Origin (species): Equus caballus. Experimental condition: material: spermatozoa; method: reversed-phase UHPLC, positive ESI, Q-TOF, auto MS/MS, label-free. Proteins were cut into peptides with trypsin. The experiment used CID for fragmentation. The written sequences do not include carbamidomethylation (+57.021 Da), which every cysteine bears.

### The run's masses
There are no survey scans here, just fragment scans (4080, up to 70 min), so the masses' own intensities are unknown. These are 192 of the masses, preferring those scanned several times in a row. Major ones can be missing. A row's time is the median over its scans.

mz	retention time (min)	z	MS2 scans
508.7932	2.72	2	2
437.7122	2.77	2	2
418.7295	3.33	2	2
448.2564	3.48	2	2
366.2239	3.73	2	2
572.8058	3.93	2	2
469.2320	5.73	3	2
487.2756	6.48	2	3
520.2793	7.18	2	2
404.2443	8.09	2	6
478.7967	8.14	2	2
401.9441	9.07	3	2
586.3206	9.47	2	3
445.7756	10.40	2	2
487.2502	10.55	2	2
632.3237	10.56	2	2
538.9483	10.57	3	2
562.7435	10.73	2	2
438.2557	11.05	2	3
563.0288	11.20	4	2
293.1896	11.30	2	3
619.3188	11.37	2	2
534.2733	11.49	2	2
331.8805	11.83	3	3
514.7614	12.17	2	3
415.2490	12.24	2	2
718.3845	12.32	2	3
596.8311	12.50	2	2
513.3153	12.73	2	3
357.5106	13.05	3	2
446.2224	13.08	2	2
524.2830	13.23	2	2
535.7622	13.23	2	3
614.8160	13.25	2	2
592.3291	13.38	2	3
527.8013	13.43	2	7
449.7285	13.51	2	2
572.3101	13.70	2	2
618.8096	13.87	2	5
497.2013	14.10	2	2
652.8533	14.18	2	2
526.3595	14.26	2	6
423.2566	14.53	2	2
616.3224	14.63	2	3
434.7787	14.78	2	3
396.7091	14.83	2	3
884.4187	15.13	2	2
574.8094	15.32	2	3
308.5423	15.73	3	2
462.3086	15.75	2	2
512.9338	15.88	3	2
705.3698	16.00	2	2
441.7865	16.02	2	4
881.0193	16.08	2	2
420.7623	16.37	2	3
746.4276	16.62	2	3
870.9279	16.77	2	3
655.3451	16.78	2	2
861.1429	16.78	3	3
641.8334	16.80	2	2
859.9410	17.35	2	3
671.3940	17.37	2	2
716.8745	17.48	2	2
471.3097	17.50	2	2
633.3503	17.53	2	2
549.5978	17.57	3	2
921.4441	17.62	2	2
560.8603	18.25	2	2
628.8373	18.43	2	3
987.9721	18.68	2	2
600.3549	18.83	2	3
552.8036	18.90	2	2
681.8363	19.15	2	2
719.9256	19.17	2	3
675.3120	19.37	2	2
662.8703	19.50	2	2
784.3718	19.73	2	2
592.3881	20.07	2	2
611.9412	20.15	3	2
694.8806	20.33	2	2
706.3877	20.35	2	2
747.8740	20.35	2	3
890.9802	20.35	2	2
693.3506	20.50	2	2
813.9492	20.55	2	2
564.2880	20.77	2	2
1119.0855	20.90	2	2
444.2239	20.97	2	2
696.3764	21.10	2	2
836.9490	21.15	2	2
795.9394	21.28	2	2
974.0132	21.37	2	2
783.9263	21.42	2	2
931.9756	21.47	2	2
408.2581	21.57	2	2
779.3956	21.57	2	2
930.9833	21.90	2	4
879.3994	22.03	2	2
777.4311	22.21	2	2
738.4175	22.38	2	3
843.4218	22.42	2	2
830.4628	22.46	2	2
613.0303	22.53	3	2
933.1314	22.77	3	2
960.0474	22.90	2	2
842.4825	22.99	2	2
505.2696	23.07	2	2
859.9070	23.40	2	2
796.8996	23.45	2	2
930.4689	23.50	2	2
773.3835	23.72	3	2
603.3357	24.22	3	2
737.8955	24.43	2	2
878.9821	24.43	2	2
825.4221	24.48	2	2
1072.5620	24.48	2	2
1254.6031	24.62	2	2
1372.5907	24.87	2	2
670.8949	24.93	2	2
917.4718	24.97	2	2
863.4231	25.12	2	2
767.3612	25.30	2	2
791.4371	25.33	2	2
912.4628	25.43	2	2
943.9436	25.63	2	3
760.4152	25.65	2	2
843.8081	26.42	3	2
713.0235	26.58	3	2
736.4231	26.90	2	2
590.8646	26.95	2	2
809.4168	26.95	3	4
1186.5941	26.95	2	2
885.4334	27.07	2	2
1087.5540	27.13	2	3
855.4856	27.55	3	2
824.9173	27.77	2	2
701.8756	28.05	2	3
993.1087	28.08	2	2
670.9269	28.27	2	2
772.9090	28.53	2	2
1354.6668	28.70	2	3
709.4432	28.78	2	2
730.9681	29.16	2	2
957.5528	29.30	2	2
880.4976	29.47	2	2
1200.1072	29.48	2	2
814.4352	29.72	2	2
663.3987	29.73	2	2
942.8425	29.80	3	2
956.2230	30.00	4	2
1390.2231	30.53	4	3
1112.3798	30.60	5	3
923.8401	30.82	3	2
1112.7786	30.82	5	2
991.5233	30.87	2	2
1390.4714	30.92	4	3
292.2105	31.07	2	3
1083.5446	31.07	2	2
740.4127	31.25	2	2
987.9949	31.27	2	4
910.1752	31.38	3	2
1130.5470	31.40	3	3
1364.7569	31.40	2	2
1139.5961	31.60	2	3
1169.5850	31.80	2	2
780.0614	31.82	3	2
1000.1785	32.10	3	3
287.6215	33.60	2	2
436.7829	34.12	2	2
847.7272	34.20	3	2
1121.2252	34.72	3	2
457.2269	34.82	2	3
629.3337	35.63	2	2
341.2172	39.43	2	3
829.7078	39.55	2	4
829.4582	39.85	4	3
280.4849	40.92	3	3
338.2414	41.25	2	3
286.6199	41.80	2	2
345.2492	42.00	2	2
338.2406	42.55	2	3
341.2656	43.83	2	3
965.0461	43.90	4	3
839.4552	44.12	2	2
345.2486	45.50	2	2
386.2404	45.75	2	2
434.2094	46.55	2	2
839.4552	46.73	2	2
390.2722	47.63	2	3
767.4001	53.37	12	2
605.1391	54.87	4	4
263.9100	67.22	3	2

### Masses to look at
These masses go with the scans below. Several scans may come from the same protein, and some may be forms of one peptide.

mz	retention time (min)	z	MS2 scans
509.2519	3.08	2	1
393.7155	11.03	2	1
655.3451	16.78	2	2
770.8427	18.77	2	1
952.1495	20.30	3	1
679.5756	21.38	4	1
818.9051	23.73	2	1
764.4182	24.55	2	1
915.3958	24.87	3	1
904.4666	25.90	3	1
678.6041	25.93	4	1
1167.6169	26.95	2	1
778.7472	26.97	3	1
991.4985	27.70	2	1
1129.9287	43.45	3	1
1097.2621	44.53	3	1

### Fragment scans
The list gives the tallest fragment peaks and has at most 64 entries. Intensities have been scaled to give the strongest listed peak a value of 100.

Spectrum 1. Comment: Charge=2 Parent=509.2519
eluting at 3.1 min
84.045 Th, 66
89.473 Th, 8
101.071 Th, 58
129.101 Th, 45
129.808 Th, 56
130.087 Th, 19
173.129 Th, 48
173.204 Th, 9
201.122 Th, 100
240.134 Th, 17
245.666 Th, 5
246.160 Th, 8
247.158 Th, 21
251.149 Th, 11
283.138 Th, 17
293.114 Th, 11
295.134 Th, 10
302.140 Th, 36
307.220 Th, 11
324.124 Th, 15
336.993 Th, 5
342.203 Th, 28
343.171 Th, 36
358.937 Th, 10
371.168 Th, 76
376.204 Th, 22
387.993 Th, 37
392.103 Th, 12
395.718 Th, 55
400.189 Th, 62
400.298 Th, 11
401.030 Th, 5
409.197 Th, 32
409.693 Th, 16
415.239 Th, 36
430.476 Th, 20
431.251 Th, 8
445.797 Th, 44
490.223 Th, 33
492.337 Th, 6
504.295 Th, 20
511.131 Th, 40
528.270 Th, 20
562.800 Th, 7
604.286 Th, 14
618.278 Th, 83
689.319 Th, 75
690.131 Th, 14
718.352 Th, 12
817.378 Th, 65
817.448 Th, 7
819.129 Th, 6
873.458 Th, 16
Call: SLQAQEDAR
ID confidence: confident
Protein: Mitochondria-eating protein (SPATA18, A0A3Q2GWW7)
Fragment ions: 201.122: b2; 618.278: y5; 689.319: y6; 84.045: imm. E-H2O; 817.378: y7; 400.189: y7-H2O^2; 101.071: imm. Q; 173.129: a2; 343.171: y3-H2O; 490.223: y4; 409.197: y7^2; 528.270: b5; 246.160: y2

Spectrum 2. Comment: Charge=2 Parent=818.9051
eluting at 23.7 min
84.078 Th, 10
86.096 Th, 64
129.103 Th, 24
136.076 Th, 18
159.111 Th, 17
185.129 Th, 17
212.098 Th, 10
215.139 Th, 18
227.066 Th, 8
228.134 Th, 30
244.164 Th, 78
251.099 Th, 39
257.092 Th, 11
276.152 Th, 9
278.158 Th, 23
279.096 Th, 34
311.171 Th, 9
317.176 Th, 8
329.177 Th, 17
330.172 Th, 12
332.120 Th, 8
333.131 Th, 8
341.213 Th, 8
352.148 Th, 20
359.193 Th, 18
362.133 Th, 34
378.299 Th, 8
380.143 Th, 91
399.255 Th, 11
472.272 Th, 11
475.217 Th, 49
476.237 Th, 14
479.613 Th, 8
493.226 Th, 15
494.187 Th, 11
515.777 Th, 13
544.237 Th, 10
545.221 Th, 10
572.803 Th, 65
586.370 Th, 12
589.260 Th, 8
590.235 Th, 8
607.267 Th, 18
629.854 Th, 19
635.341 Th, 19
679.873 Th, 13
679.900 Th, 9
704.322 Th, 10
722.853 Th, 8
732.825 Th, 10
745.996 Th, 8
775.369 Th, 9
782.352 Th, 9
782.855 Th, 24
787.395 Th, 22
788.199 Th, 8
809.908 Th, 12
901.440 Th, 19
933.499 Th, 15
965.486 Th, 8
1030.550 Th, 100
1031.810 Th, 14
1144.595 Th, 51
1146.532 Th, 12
Call: DYTINPNAYLLDPK
ID confidence: probable
Protein: BTB domain-containing protein (LOC100066986, F7A6Z7)
Fragment ions: 1030.550: y9; 380.143: b3; 244.164: y2; 572.803: y10^2; 86.096: imm. L/I; 1144.595: y10; 475.217: b4-H2O; 251.099: a2; 362.133: b3-H2O; 279.096: b2; 228.134: int IN; 129.103: y1-H2O; 352.148: a3; 136.076: imm. Y; 607.267: b5; 359.193: y3; 215.139: int TI; 329.177: int TIN; 933.499: y8; 493.226: b4; 515.777: y9^2; 679.873: y12^2; 809.908: precursor-H2O^2; 472.272: y4; 704.322: b6; 311.171: int TIN-H2O; 589.260: b5-H2O; 590.235: b5-NH3

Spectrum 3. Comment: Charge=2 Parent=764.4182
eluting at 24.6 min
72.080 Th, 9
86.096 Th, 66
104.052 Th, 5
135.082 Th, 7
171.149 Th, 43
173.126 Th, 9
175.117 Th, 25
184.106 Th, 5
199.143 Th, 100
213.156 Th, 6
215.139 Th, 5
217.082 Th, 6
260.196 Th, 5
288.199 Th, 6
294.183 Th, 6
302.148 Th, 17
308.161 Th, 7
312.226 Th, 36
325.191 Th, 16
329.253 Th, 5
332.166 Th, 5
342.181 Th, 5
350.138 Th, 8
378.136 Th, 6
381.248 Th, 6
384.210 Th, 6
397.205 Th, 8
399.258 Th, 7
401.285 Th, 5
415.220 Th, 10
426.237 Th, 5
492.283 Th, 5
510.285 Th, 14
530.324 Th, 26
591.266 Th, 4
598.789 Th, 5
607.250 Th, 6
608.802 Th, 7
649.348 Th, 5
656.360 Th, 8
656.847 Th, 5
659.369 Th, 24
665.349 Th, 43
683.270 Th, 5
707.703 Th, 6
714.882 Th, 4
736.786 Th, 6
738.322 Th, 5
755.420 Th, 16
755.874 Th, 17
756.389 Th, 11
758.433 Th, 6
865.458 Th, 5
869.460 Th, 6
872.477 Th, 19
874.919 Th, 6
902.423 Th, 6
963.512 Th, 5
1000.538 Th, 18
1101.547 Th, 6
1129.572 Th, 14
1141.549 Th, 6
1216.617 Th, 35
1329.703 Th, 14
Call: VVISEQNVEELLR
ID confidence: confident
Protein: BTB domain-containing protein (LOC100066986, F7A6Z7)
Fragment ions: 199.143: b2; 86.096: imm. L/I; 665.349: y11^2; 171.149: a2; 312.226: b3; 1216.617: y10; 530.324: y4; 175.117: y1; 659.369: y5; 872.477: y7; 1000.538: y8; 755.420: precursor-H2O^2; 1329.703: y11; 510.285: b5-H2O; 1129.572: y9; 72.080: imm. V; 656.360: b6; 608.802: y10^2; 399.258: b4; 288.199: y2; 869.460: b8; 381.248: b4-H2O; 758.433: y6; 213.156: int VI; 217.082: int SE; 656.847: y11-NH3^2; 401.285: y3; 714.882: y12^2

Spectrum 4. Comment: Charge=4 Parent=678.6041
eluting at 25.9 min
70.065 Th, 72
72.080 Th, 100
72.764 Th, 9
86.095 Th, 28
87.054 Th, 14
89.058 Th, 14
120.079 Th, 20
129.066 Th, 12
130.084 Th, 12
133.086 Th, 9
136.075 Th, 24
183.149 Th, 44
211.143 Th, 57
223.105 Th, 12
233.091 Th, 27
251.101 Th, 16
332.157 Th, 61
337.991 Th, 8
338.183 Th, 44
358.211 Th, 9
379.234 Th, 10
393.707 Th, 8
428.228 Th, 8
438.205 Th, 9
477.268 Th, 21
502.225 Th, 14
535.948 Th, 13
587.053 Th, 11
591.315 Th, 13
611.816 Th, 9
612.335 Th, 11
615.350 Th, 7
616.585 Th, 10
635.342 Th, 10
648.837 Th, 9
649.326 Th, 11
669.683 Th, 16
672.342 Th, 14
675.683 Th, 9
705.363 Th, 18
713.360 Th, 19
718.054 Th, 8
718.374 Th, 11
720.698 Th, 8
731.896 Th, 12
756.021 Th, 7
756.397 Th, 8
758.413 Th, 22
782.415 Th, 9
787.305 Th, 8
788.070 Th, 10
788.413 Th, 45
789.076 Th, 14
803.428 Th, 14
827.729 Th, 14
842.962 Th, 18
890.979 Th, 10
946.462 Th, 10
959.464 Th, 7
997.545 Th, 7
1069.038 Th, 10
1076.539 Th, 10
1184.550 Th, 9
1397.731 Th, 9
Call: YSVPLFIDGNPVLLSHHNVVGDYR
ID confidence: probable
Protein: F-actin-capping protein subunit alpha (LOC111773936, A0A3Q2HB92)
Fragment ions: 72.080: imm. V; 70.065: imm. P; 332.157: b3-H2O; 211.143: int PL; 183.149: int PL-CO; 338.183: y2; 86.095: imm. L/I; 233.091: b2-H2O; 136.075: imm. Y; 120.079: imm. F; 705.363: y12^2; 251.101: b2; 87.054: imm. N; 803.428: y14^2; 535.948: y14^3; 223.105: a2; 788.070: y21^3; 946.462: y17^2; 1076.539: y19^2; 648.837: y11^2; 1397.731: b13-H2O; 358.211: int PLF; 959.464: y8

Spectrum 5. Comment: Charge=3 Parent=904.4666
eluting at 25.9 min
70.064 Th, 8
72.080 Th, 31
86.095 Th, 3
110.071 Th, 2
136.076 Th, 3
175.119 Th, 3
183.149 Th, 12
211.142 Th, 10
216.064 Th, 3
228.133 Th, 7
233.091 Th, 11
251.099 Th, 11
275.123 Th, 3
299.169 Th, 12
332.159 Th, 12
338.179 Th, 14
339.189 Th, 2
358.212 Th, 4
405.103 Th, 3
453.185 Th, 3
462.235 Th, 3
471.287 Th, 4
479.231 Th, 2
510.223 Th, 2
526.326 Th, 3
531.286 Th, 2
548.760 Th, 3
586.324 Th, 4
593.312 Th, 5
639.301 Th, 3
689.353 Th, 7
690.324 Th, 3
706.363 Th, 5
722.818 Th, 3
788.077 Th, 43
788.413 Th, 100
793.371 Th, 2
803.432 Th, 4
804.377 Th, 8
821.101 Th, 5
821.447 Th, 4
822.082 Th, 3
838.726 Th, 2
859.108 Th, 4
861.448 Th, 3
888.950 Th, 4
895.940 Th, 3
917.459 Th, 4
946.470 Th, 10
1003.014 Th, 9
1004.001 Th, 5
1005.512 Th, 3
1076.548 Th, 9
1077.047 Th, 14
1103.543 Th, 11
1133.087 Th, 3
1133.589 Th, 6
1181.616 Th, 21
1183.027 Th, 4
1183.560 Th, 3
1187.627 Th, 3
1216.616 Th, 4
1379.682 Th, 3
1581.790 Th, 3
The same neutral mass as scan 4, at another charge and at about the same time. Recurring here: that scan's b2, y2, y14^2, y17^2, y19^2 and y21^3.
Call: YSVPLFIDGNPVLLSHHNVVGDYR
ID confidence: confident
Protein: F-actin-capping protein subunit alpha (LOC111773936, A0A3Q2HB92)
Fragment ions: 788.413: y21^3 13C; 788.077: y21^3; 72.080: imm. V; 1181.616: y21^2; 338.179: y2; 1077.047: y19^2 13C; 332.159: b3-H2O; 251.099: b2; 233.091: b2-H2O; 946.470: y17^2; 1003.014: y18^2; 1076.548: y19^2; 70.064: imm. P; 689.353: b6-H2O; 1133.589: y20^2 13C; 821.101: y22^3; 358.212: int PLF; 586.324: int PLFID; 888.950: y16^2; 803.432: y14^2; 917.459: b8-H2O; 1183.560: y10; 1133.087: y20^2; 1187.627: b22^2; 175.119: y1; 86.095: imm. L/I; 548.760: y9^2; 136.076: imm. Y; 110.071: imm. H; 510.223: y4

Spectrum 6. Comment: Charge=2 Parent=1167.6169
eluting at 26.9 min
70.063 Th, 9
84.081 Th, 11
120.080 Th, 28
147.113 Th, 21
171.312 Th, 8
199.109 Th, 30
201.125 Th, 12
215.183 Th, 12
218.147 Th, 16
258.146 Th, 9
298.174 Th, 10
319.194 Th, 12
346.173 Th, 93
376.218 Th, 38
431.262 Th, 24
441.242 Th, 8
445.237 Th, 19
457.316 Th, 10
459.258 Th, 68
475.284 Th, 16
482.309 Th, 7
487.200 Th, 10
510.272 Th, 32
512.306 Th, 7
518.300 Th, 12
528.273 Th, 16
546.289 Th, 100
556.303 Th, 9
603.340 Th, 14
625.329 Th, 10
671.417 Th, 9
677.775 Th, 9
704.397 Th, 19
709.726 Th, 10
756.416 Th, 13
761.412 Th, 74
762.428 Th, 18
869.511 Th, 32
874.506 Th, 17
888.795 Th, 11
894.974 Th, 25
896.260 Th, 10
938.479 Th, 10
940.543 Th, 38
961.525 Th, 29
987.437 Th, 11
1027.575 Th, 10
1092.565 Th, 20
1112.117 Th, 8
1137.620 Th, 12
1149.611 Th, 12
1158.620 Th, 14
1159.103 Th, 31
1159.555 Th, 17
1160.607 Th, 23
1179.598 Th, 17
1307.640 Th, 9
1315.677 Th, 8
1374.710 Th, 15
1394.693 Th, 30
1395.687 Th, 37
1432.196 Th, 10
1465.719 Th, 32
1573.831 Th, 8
Call: TPFISPLLASQSMSIGTQVGTAK
ID confidence: confident
Protein: Acrosin-binding protein (ACRBP, A0A9L0R2I4)
Fragment ions: 546.289: b5; 346.173: b3; 761.412: y8; 459.258: b4; 940.543: b9; 376.218: y4; 1395.687: y14 13C; 869.511: b8; 1465.719: y15; 1159.103: precursor-NH3^2; 1394.693: y14; 199.109: b2; 961.525: y10; 120.080: imm. F; 894.974: y18^2; 431.262: a4; 147.113: y1; 1092.565: y11; 704.397: y7; 874.506: y9; 1179.598: y12; 475.284: y5; 528.273: b5-H2O; 218.147: y2; 1158.620: precursor-H2O^2; 603.340: y6; 756.416: b7; 201.125: y2-NH3; 319.194: y3; 1137.620: b11-H2O; 84.081: imm. K-NH3; 938.479: y19^2; 298.174: int ISP; 1027.575: b10; 625.329: b6-H2O; 70.063: imm. P; 1307.640: y13; 441.242: b4-H2O; 1573.831: b15

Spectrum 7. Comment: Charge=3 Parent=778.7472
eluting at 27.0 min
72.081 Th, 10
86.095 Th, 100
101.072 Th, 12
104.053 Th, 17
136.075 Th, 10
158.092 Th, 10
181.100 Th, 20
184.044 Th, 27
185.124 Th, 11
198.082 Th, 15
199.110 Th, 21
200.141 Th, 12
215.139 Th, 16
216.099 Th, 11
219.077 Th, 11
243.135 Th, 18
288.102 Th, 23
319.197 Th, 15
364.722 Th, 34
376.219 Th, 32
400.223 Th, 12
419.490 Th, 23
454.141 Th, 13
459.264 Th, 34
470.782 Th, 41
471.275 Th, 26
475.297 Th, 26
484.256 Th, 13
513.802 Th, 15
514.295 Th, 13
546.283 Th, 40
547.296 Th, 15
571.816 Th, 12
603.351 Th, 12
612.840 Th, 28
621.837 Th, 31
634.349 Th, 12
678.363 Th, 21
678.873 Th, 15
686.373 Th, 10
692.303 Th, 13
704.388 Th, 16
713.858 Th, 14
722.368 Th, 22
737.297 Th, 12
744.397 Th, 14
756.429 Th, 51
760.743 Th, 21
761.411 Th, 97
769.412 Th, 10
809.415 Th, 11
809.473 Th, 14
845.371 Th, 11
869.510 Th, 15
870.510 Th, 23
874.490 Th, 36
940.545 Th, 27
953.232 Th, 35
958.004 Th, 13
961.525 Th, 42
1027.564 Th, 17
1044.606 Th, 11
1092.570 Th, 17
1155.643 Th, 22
Same neutral mass as scan 6, in a different charge state and at about the same time. The peaks in common include that scan's y3, y4, y6, y7, y8, y9, y10 and y11.
Call: TPFISPLLASQSMSIGTQVGTAK
ID confidence: confident
Protein: Acrosin-binding protein (ACRBP, A0A9L0R2I4)
Fragment ions: 86.095: imm. L/I; 761.411: y8; 756.429: b7; 961.525: y10; 546.283: b5; 874.490: y9; 459.264: b4; 376.219: y4; 940.545: b9; 1155.643: b11; 199.110: b2; 181.100: b2-H2O; 104.053: imm. M; 1092.570: y11; 1027.564: b10; 704.388: y7; 319.197: y3; 869.510: b8; 744.397: y8-NH3; 603.351: y6; 200.141: y2-H2O; 216.099: int SQ; 72.081: imm. V; 686.373: y7-H2O

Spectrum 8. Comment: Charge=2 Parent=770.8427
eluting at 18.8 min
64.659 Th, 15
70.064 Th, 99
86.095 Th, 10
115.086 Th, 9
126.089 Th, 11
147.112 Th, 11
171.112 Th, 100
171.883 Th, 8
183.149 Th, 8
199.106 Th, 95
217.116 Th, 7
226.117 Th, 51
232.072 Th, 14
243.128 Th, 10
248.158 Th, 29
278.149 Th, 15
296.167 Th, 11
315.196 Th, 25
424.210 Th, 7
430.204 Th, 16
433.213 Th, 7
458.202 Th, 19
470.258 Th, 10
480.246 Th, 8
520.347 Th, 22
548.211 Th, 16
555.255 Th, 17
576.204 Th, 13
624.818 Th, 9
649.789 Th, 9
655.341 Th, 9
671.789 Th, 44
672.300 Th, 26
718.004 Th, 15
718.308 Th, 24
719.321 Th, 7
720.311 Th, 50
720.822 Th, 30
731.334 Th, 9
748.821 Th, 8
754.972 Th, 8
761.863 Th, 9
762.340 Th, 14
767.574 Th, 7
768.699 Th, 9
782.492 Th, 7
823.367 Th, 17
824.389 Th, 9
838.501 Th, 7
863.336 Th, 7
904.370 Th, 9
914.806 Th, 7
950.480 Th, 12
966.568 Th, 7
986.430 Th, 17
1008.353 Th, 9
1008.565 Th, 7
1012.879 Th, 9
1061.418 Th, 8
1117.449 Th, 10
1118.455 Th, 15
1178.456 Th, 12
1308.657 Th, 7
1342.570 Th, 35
Call: TPPQMYPMDTMTK
ID confidence: confident
Protein: IQ domain-containing protein N (A0A9L0S995)
Fragment ions: 171.112: a2; 70.064: imm. P; 199.106: b2; 226.117: int PQ; 720.311: y12^2; 671.789: y11^2; 1342.570: y11; 248.158: y2; 718.308: b6; 986.430: y8; 555.255: b5; 823.367: y7; 278.149: b3-H2O; 762.340: precursor-NH3^2; 147.112: y1; 1117.449: y9; 1061.418: b9; 480.246: y4; 424.210: b4

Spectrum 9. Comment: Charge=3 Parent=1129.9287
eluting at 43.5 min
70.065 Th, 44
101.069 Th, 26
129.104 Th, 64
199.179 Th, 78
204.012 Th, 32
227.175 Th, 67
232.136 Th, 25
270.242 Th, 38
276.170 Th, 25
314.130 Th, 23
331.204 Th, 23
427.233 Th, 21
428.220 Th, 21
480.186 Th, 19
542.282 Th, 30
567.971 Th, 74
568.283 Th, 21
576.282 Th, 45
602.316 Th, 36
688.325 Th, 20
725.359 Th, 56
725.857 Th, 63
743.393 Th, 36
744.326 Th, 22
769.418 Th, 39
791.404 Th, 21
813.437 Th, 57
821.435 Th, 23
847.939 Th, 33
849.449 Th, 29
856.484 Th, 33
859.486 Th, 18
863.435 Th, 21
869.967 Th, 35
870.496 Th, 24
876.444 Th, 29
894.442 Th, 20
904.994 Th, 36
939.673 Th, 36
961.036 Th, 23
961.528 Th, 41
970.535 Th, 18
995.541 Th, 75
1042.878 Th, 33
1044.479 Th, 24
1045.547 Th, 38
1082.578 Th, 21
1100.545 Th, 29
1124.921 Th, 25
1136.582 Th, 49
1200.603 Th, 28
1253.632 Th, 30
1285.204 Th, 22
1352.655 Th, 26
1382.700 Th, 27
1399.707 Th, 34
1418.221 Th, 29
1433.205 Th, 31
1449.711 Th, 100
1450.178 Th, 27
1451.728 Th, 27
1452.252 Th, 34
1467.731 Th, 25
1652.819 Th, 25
Call: LIINADELAQMWKVLSLPTDLFNSVMNVGR
ID confidence: probable
Protein: Rhophilin associated tail protein 1 (ROPN1, F6VE27)
Fragment ions: 1449.711: y13; 199.179: a2; 995.541: y18^2; 227.175: b2; 725.857: y13^2 13C; 813.437: b14^2; 725.359: y13^2; 1136.582: y10; 576.282: y5; 70.065: imm. P; 961.528: b17-NH3^2; 769.418: b7; 904.994: b16-NH3^2; 869.967: b15^2; 1253.632: y22^2; 876.444: y8; 101.069: imm. Q; 1352.655: y12; 232.136: y2; 1467.731: y26^2; 314.130: int PTD; 331.204: y3; 961.036: b17-H2O^2; 428.220: y4-NH3; 688.325: int PTDLFN

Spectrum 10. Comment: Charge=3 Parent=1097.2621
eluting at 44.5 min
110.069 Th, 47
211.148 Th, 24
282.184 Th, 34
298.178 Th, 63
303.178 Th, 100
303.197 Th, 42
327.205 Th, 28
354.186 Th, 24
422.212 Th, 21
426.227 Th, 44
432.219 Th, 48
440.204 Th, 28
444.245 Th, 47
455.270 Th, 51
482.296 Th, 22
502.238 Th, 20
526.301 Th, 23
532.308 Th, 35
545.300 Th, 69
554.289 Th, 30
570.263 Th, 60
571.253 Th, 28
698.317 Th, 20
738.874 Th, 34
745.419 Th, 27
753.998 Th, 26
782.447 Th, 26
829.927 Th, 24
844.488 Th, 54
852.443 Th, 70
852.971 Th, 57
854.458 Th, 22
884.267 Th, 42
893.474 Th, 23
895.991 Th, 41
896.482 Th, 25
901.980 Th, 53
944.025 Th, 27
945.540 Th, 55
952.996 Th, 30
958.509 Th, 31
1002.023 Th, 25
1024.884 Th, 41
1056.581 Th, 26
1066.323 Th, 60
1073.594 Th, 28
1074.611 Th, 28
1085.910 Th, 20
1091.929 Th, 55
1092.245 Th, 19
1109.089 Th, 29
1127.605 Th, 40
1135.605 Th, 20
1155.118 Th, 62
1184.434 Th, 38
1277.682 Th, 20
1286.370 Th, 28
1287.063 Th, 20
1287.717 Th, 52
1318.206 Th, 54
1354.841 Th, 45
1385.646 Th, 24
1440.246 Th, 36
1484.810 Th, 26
Call: SIPLAVTDALGHIMEQLNVLTQTVSILEQR
ID confidence: probable
Protein: POC1 centriolar protein homolog B (GALNT4, A0A9L0TR71)
Fragment ions: 303.178: y2; 545.300: y4; 298.178: b3; 1155.118: y20^2; 945.540: y8; 844.488: y7; 1287.717: y11; 432.219: y3; 444.245: int LTQT; 110.069: imm. H; 1440.246: y26^2; 1109.089: b21^2; 1073.594: y9; 327.205: int LNV; 745.419: y6; 1056.581: y9-NH3; 1002.023: b19^2; 829.927: b16-H2O^2; 482.296: b5

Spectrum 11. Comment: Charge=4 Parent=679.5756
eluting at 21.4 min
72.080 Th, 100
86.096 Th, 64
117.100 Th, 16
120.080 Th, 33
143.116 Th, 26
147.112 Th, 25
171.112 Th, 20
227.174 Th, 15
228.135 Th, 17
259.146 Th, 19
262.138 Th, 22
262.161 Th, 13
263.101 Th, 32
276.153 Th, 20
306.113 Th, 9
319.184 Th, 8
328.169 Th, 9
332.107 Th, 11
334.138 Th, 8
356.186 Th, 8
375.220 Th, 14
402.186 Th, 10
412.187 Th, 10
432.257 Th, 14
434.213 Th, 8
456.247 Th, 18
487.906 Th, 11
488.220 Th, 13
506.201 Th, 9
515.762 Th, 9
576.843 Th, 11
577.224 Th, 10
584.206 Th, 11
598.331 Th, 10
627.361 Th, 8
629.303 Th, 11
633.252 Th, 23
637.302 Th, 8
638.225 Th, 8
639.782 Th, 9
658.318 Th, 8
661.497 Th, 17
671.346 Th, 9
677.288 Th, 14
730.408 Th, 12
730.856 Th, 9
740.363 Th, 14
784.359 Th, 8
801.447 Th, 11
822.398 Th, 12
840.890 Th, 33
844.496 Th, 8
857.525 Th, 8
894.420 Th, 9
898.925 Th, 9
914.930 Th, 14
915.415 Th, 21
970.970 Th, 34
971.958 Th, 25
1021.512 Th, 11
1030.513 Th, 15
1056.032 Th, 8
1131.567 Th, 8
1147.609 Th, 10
Call: VAFDGDAVLFSDESDHIAKEHGLDK
ID confidence: probable
Protein: 5'-nucleotidase, cytosolic IB (NT5C1B, F7AJ59)
Fragment ions: 72.080: imm. V; 86.096: imm. L/I; 970.970: y17^2; 840.890: y15^2; 120.080: imm. F; 263.101: int FD; 143.116: a2; 147.112: y1; 262.138: y2; 276.153: y7^3; 171.112: b2; 375.220: y3; 332.107: int SDE; 1147.609: y10; 730.856: y13-H2O^2; 1056.032: y19^2; 334.138: int AFD

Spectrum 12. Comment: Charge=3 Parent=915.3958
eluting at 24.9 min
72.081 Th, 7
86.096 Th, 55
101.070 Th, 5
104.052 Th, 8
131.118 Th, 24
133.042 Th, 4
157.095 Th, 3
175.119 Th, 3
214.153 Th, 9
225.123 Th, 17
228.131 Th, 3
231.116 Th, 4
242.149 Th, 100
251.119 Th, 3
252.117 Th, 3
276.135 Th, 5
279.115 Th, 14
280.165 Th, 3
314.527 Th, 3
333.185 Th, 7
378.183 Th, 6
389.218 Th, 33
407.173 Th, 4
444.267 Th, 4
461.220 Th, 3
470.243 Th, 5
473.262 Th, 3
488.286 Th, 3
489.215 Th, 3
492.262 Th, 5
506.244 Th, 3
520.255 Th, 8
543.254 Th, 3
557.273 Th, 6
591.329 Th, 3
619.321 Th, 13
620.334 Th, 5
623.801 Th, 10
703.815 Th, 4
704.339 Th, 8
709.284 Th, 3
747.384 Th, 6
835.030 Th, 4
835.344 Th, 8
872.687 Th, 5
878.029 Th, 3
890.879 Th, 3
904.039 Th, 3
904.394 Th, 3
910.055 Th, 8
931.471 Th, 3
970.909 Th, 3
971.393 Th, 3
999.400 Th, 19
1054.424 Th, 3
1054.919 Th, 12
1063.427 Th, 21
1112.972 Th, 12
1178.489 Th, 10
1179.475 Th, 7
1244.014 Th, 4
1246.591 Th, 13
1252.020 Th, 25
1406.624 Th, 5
Call: LQFMVQGCENMCPSMNLFSHGTR
ID confidence: confident
Protein: Acrosomal vesicle protein 1 (ACRV1, A0A3Q2I040)
Fragment ions: 242.149: b2; 86.096: imm. L/I; 389.218: b3; 1252.020: y21^2; 1063.427: y18^2; 999.400: y17^2; 225.123: b2-NH3; 279.115: int FM; 619.321: b5; 1246.591: y11; 1112.972: y19^2; 1054.919: y18-NH3^2; 1178.489: y20^2; 623.801: y11^2; 214.153: a2; 704.339: y6; 104.052: imm. M; 520.255: b4; 333.185: y3; 72.081: imm. V; 557.273: y5; 378.183: int FMV; 747.384: b6; 1406.624: y12; 470.243: y4; 492.262: a4; 101.070: imm. Q; 276.135: int QF; 407.173: int QFM; 133.042: imm. C(cam); 231.116: int MV; 703.815: y12^2; 251.119: int FM-CO; 543.254: int PSMNL; 591.329: a5; 228.131: int VQ; 890.879: y15^2; 1054.424: y18-H2O^2; 175.119: y1; 506.244: int QFMV; 970.909: y16^2; 931.471: y8

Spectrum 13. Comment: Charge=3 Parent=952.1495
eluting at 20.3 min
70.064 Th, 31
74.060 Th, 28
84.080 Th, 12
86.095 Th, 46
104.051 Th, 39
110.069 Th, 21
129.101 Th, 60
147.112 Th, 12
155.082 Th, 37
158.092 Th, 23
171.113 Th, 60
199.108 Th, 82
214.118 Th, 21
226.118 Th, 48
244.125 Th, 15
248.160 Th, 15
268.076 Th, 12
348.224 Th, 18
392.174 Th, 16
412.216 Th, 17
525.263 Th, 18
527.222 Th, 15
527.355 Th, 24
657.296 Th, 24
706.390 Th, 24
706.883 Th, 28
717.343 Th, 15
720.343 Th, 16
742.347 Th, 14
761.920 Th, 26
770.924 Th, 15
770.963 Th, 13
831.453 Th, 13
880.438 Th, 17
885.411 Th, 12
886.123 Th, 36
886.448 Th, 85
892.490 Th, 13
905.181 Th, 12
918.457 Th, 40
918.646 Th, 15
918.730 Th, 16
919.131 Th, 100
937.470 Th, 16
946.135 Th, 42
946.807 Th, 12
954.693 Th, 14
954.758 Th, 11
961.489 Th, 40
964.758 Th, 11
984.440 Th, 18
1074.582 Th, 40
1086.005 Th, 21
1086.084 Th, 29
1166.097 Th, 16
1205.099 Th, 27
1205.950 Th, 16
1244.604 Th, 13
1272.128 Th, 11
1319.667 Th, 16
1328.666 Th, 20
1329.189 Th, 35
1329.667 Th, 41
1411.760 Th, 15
Call: TPPQTCPMASMIKPPTQTRPAAMITK
ID confidence: probable
Protein: IQ domain-containing protein N (A0A9L0S995)
Fragment ions: 199.108: b2; 129.101: y1-H2O; 171.113: a2; 86.095: imm. L/I; 946.135: precursor-H2O^3; 104.051: imm. M; 70.064: imm. P; 74.060: y1^2; 761.920: y14-NH3^2; 706.390: y13^2; 1328.666: y24^2; 525.263: b5; 984.440: b9; 1319.667: y24-H2O^2; 1411.760: y13; 248.160: y2; 892.490: y16^2; 147.112: y1; 84.080: imm. K-NH3

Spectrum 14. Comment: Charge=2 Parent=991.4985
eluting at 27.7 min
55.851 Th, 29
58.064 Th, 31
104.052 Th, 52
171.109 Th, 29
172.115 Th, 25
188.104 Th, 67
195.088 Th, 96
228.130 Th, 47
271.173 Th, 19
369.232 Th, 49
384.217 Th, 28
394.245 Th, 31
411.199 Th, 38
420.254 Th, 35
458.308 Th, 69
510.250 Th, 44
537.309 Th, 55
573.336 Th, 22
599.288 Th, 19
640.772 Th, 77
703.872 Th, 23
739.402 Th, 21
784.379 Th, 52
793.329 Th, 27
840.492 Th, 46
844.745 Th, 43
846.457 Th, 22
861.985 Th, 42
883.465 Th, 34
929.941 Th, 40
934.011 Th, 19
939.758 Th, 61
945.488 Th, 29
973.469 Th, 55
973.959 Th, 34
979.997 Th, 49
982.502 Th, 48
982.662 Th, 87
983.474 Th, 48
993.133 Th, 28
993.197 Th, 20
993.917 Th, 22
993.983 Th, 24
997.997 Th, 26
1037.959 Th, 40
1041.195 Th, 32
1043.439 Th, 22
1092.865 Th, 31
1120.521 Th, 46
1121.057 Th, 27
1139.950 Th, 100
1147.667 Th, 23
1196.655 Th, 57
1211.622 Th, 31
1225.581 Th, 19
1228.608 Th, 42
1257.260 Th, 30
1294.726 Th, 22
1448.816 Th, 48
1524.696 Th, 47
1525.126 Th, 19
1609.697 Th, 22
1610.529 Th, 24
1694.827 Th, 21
Call: MLNYIEQEVIGPDGLIR + a sodium ion in place of a proton (+21.982 Da) (site open)
ID confidence: unlikely
Protein: Rhophilin associated tail protein 1 (ROPN1, F6VE27), if the peptide is right
Fragment ions: 458.308: y4; 1196.655: y11; 104.052: imm. M; 982.502: precursor-H2O^2; 1524.696: b13; 840.492: y8; 1043.439: b8; 573.336: y5; 1694.827: b15; 271.173: y2-NH3

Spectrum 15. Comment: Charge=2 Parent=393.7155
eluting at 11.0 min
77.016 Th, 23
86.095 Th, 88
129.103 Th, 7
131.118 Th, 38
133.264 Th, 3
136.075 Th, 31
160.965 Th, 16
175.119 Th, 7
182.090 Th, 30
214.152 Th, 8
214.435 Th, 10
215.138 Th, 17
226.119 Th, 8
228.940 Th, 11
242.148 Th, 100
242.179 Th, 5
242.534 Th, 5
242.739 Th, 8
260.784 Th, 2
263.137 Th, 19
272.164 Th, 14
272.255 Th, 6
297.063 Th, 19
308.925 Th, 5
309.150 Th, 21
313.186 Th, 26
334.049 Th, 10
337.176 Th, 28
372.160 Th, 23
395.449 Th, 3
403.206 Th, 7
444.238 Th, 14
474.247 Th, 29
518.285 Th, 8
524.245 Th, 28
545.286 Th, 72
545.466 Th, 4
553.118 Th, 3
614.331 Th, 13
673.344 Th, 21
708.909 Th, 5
Call: IQAAMPR
ID confidence: confident
Protein: Fumarate hydratase, mitochondrial (FH, A0A9L0TAV2)
Fragment ions: 242.148: b2; 86.095: imm. L/I; 545.286: y5; 474.247: y4; 337.176: y6^2; 313.186: b3; 673.344: y6; 214.152: a2; 175.119: y1; 403.206: y3

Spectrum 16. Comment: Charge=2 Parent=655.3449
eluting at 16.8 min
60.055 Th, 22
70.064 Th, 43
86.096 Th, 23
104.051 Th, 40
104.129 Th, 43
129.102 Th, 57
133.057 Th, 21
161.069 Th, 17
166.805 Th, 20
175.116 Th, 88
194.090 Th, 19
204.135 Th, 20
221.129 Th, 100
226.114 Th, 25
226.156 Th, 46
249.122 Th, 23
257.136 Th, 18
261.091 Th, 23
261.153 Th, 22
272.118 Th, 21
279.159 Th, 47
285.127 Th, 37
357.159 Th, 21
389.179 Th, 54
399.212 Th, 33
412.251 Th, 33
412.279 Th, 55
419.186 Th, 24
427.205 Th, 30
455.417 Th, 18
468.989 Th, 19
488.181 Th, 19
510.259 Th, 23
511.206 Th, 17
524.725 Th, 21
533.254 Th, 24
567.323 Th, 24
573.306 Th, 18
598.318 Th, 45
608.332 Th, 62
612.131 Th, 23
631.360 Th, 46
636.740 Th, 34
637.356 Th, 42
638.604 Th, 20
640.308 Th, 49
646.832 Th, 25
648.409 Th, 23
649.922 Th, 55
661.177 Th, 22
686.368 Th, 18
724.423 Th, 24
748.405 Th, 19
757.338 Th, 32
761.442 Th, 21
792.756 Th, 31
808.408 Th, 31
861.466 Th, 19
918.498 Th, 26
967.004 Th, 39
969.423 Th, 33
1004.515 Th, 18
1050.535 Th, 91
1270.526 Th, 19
Call: MKEIAEAYLGGK
ID confidence: confident
Protein: Heat shock-related 70 kDa protein 2 (HSPA2, A0A3Q2HZW1)
Fragment ions: 1050.535: y10; 608.332: y6; 129.102: y1-H2O; 389.179: b3; 104.051: imm. M; 808.408: y8; 646.832: precursor-NH3^2; 86.096: imm. L/I; 261.153: y3; 204.135: y2; 573.306: b5

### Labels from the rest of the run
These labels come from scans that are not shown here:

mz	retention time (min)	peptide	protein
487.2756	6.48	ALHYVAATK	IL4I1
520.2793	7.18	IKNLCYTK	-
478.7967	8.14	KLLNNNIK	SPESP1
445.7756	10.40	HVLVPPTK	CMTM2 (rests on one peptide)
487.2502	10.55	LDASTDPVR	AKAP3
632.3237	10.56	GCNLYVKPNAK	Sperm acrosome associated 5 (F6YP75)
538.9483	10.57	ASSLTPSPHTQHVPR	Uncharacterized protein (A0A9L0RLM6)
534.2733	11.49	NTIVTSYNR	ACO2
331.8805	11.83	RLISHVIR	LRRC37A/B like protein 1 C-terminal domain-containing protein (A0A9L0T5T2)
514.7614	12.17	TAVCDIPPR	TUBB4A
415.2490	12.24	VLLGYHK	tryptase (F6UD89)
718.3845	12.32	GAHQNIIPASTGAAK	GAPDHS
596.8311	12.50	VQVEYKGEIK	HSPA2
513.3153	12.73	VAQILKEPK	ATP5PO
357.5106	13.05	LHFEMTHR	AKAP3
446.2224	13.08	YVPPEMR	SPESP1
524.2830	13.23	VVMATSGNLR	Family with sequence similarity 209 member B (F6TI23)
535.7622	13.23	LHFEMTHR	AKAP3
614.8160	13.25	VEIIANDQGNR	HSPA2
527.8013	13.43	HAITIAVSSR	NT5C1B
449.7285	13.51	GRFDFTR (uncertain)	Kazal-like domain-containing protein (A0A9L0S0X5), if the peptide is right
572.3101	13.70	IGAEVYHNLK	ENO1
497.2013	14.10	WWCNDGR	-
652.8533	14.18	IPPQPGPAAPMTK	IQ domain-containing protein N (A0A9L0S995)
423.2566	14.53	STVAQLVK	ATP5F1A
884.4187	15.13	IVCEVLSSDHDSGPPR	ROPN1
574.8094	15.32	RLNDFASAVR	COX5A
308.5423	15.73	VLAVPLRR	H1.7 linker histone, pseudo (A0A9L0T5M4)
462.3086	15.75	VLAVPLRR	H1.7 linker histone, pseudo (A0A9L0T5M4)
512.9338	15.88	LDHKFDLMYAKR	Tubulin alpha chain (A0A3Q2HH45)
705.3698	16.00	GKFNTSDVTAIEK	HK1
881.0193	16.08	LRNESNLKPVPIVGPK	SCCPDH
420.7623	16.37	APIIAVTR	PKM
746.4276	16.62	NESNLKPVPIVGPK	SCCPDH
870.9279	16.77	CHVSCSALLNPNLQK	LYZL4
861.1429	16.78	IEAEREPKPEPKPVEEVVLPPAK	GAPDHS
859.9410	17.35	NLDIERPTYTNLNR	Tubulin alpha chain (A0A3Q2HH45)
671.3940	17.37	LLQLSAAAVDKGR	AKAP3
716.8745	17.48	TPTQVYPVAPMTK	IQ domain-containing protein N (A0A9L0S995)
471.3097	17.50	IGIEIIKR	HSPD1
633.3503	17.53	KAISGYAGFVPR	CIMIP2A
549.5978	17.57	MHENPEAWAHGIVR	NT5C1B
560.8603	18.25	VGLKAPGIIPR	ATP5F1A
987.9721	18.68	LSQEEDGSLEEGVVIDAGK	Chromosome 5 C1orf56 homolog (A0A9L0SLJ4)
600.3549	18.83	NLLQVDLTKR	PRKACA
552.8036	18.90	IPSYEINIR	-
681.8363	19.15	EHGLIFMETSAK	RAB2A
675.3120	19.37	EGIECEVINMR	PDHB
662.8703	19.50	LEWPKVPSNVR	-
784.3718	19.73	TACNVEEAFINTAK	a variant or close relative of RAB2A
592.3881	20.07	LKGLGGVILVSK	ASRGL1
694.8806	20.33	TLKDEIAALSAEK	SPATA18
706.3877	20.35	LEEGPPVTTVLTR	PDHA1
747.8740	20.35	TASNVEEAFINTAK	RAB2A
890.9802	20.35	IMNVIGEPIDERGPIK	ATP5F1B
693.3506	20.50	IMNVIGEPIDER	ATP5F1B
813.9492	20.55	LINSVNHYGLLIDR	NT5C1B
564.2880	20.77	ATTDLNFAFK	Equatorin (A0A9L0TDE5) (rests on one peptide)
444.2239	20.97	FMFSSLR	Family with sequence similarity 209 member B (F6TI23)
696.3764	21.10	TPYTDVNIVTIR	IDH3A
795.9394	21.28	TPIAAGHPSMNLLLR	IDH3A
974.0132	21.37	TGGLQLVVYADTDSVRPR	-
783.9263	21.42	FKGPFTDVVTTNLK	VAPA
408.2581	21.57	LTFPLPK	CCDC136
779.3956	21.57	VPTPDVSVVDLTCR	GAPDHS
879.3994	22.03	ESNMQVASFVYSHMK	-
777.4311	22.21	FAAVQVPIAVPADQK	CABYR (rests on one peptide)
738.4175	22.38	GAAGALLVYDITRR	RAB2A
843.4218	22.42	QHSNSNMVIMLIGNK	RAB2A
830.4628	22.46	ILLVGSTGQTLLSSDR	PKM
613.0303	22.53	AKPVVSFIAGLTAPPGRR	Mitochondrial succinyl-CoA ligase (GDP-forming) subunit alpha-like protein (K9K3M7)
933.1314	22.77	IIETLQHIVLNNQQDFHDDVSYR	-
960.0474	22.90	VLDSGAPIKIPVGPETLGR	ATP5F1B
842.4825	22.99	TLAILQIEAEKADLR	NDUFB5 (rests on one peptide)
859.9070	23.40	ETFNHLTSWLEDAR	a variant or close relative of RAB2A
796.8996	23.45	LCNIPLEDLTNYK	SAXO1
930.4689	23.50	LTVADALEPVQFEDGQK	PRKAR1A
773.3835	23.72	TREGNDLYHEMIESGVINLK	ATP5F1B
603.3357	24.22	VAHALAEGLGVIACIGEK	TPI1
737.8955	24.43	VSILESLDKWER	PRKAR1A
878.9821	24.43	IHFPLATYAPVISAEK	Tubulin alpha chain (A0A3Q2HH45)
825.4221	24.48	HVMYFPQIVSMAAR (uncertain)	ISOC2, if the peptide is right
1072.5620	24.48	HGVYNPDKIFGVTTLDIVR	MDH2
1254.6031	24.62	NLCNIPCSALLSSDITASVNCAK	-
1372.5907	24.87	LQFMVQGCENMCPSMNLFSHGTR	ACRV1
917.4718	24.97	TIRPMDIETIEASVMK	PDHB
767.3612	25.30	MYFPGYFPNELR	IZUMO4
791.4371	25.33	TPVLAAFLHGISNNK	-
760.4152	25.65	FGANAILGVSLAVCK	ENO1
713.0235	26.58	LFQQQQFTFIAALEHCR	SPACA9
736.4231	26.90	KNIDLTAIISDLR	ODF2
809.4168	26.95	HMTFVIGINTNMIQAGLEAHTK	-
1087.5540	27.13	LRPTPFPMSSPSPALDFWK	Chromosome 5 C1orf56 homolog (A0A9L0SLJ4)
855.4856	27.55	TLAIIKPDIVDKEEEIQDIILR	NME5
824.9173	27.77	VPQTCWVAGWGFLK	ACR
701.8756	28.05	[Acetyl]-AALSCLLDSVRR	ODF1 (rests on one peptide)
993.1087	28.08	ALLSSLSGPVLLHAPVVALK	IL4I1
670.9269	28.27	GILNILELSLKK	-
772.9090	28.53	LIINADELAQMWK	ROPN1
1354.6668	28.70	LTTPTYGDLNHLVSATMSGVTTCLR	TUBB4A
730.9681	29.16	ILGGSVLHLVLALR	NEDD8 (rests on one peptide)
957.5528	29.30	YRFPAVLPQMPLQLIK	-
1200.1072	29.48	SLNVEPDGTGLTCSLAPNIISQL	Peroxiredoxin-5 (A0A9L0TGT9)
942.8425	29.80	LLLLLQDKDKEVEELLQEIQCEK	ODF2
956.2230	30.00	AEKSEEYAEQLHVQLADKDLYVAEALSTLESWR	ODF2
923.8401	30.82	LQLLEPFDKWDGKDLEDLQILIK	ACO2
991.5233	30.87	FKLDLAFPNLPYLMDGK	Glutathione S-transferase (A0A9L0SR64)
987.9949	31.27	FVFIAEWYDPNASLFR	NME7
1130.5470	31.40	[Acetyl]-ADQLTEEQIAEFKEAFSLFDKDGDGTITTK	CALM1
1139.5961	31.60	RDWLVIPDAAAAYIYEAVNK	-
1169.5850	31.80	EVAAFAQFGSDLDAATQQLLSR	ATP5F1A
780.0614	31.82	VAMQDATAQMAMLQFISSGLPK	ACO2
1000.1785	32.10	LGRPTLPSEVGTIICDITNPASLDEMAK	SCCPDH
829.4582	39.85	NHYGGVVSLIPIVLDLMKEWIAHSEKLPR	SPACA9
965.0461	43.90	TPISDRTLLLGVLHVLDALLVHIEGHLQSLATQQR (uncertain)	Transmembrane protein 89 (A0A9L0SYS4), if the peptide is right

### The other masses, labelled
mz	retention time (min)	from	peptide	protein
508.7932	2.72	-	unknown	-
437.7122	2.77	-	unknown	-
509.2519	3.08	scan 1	SLQAQEDAR	SPATA18
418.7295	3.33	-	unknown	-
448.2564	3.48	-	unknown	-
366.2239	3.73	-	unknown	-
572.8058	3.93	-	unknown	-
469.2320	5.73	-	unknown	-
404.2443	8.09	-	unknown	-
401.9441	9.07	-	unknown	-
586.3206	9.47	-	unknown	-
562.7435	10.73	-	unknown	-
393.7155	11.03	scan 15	IQAAMPR	Fumarate hydratase, mitochondrial (A0A9L0TAV2)
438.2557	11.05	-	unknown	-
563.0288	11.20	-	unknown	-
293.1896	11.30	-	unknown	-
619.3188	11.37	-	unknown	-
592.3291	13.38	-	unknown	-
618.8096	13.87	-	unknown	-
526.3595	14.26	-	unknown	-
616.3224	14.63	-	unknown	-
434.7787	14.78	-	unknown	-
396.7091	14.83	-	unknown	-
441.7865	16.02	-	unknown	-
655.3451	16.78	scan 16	MKEIAEAYLGGK	HSPA2
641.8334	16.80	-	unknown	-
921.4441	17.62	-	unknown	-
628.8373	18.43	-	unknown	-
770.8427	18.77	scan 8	TPPQMYPMDTMTK	IQ domain-containing protein N (A0A9L0S995)
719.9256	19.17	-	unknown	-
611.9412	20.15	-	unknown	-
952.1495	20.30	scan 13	TPPQTCPMASMIKPPTQTRPAAMITK	IQ domain-containing protein N (A0A9L0S995)
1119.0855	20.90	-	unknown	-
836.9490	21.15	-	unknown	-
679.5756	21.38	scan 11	VAFDGDAVLFSDESDHIAKEHGLDK	NT5C1B
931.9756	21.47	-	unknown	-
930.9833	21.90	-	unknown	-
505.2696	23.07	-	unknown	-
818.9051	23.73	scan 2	DYTINPNAYLLDPK	BTB domain-containing protein (F7A6Z7)
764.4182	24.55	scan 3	VVISEQNVEELLR	BTB domain-containing protein (F7A6Z7)
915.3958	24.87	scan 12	LQFMVQGCENMCPSMNLFSHGTR	ACRV1
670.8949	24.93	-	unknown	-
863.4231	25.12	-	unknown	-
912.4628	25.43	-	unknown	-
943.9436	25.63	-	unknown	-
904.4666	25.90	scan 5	YSVPLFIDGNPVLLSHHNVVGDYR	F-actin-capping protein subunit alpha (A0A3Q2HB92)
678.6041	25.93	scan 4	YSVPLFIDGNPVLLSHHNVVGDYR	F-actin-capping protein subunit alpha (A0A3Q2HB92)
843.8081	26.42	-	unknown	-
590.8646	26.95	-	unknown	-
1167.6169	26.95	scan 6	TPFISPLLASQSMSIGTQVGTAK	ACRBP
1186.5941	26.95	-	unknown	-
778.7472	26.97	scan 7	TPFISPLLASQSMSIGTQVGTAK	ACRBP
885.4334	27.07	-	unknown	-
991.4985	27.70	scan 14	MLNYIEQEVIGPDGLIR + a sodium ion in place of a proton (+21.982 Da) (site open) (only a guess)	ROPN1, if the peptide is right
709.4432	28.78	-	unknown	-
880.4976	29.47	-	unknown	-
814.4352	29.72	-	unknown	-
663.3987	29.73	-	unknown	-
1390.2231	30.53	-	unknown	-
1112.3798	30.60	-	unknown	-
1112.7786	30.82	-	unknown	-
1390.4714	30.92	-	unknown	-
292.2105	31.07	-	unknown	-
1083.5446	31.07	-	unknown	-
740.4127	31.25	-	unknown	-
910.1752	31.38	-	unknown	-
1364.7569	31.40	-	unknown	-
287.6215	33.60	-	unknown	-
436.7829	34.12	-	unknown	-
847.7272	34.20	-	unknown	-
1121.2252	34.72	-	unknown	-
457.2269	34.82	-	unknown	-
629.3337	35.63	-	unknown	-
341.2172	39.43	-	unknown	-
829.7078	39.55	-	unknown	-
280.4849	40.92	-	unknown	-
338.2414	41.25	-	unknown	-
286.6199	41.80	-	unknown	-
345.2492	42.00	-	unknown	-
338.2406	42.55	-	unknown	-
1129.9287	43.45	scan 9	LIINADELAQMWKVLSLPTDLFNSVMNVGR	ROPN1
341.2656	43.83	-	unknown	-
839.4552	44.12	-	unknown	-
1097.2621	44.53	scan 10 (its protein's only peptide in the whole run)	SIPLAVTDALGHIMEQLNVLTQTVSILEQR	GALNT4 (rests on one peptide)
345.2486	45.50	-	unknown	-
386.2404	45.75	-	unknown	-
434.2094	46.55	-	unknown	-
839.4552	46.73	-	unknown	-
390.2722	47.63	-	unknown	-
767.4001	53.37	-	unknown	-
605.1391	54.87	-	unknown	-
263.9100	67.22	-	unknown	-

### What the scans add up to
- Scans 2 and 3: 2 peptides of BTB domain-containing protein (LOC100066986, F7A6Z7). These scans cover residues 94-106 and 545-558 of its 590 residues.
- Scans 8 and 13: 2 peptides of IQ domain-containing protein N (A0A9L0S995). These scans cover residues 568-606 of its 3469 residues.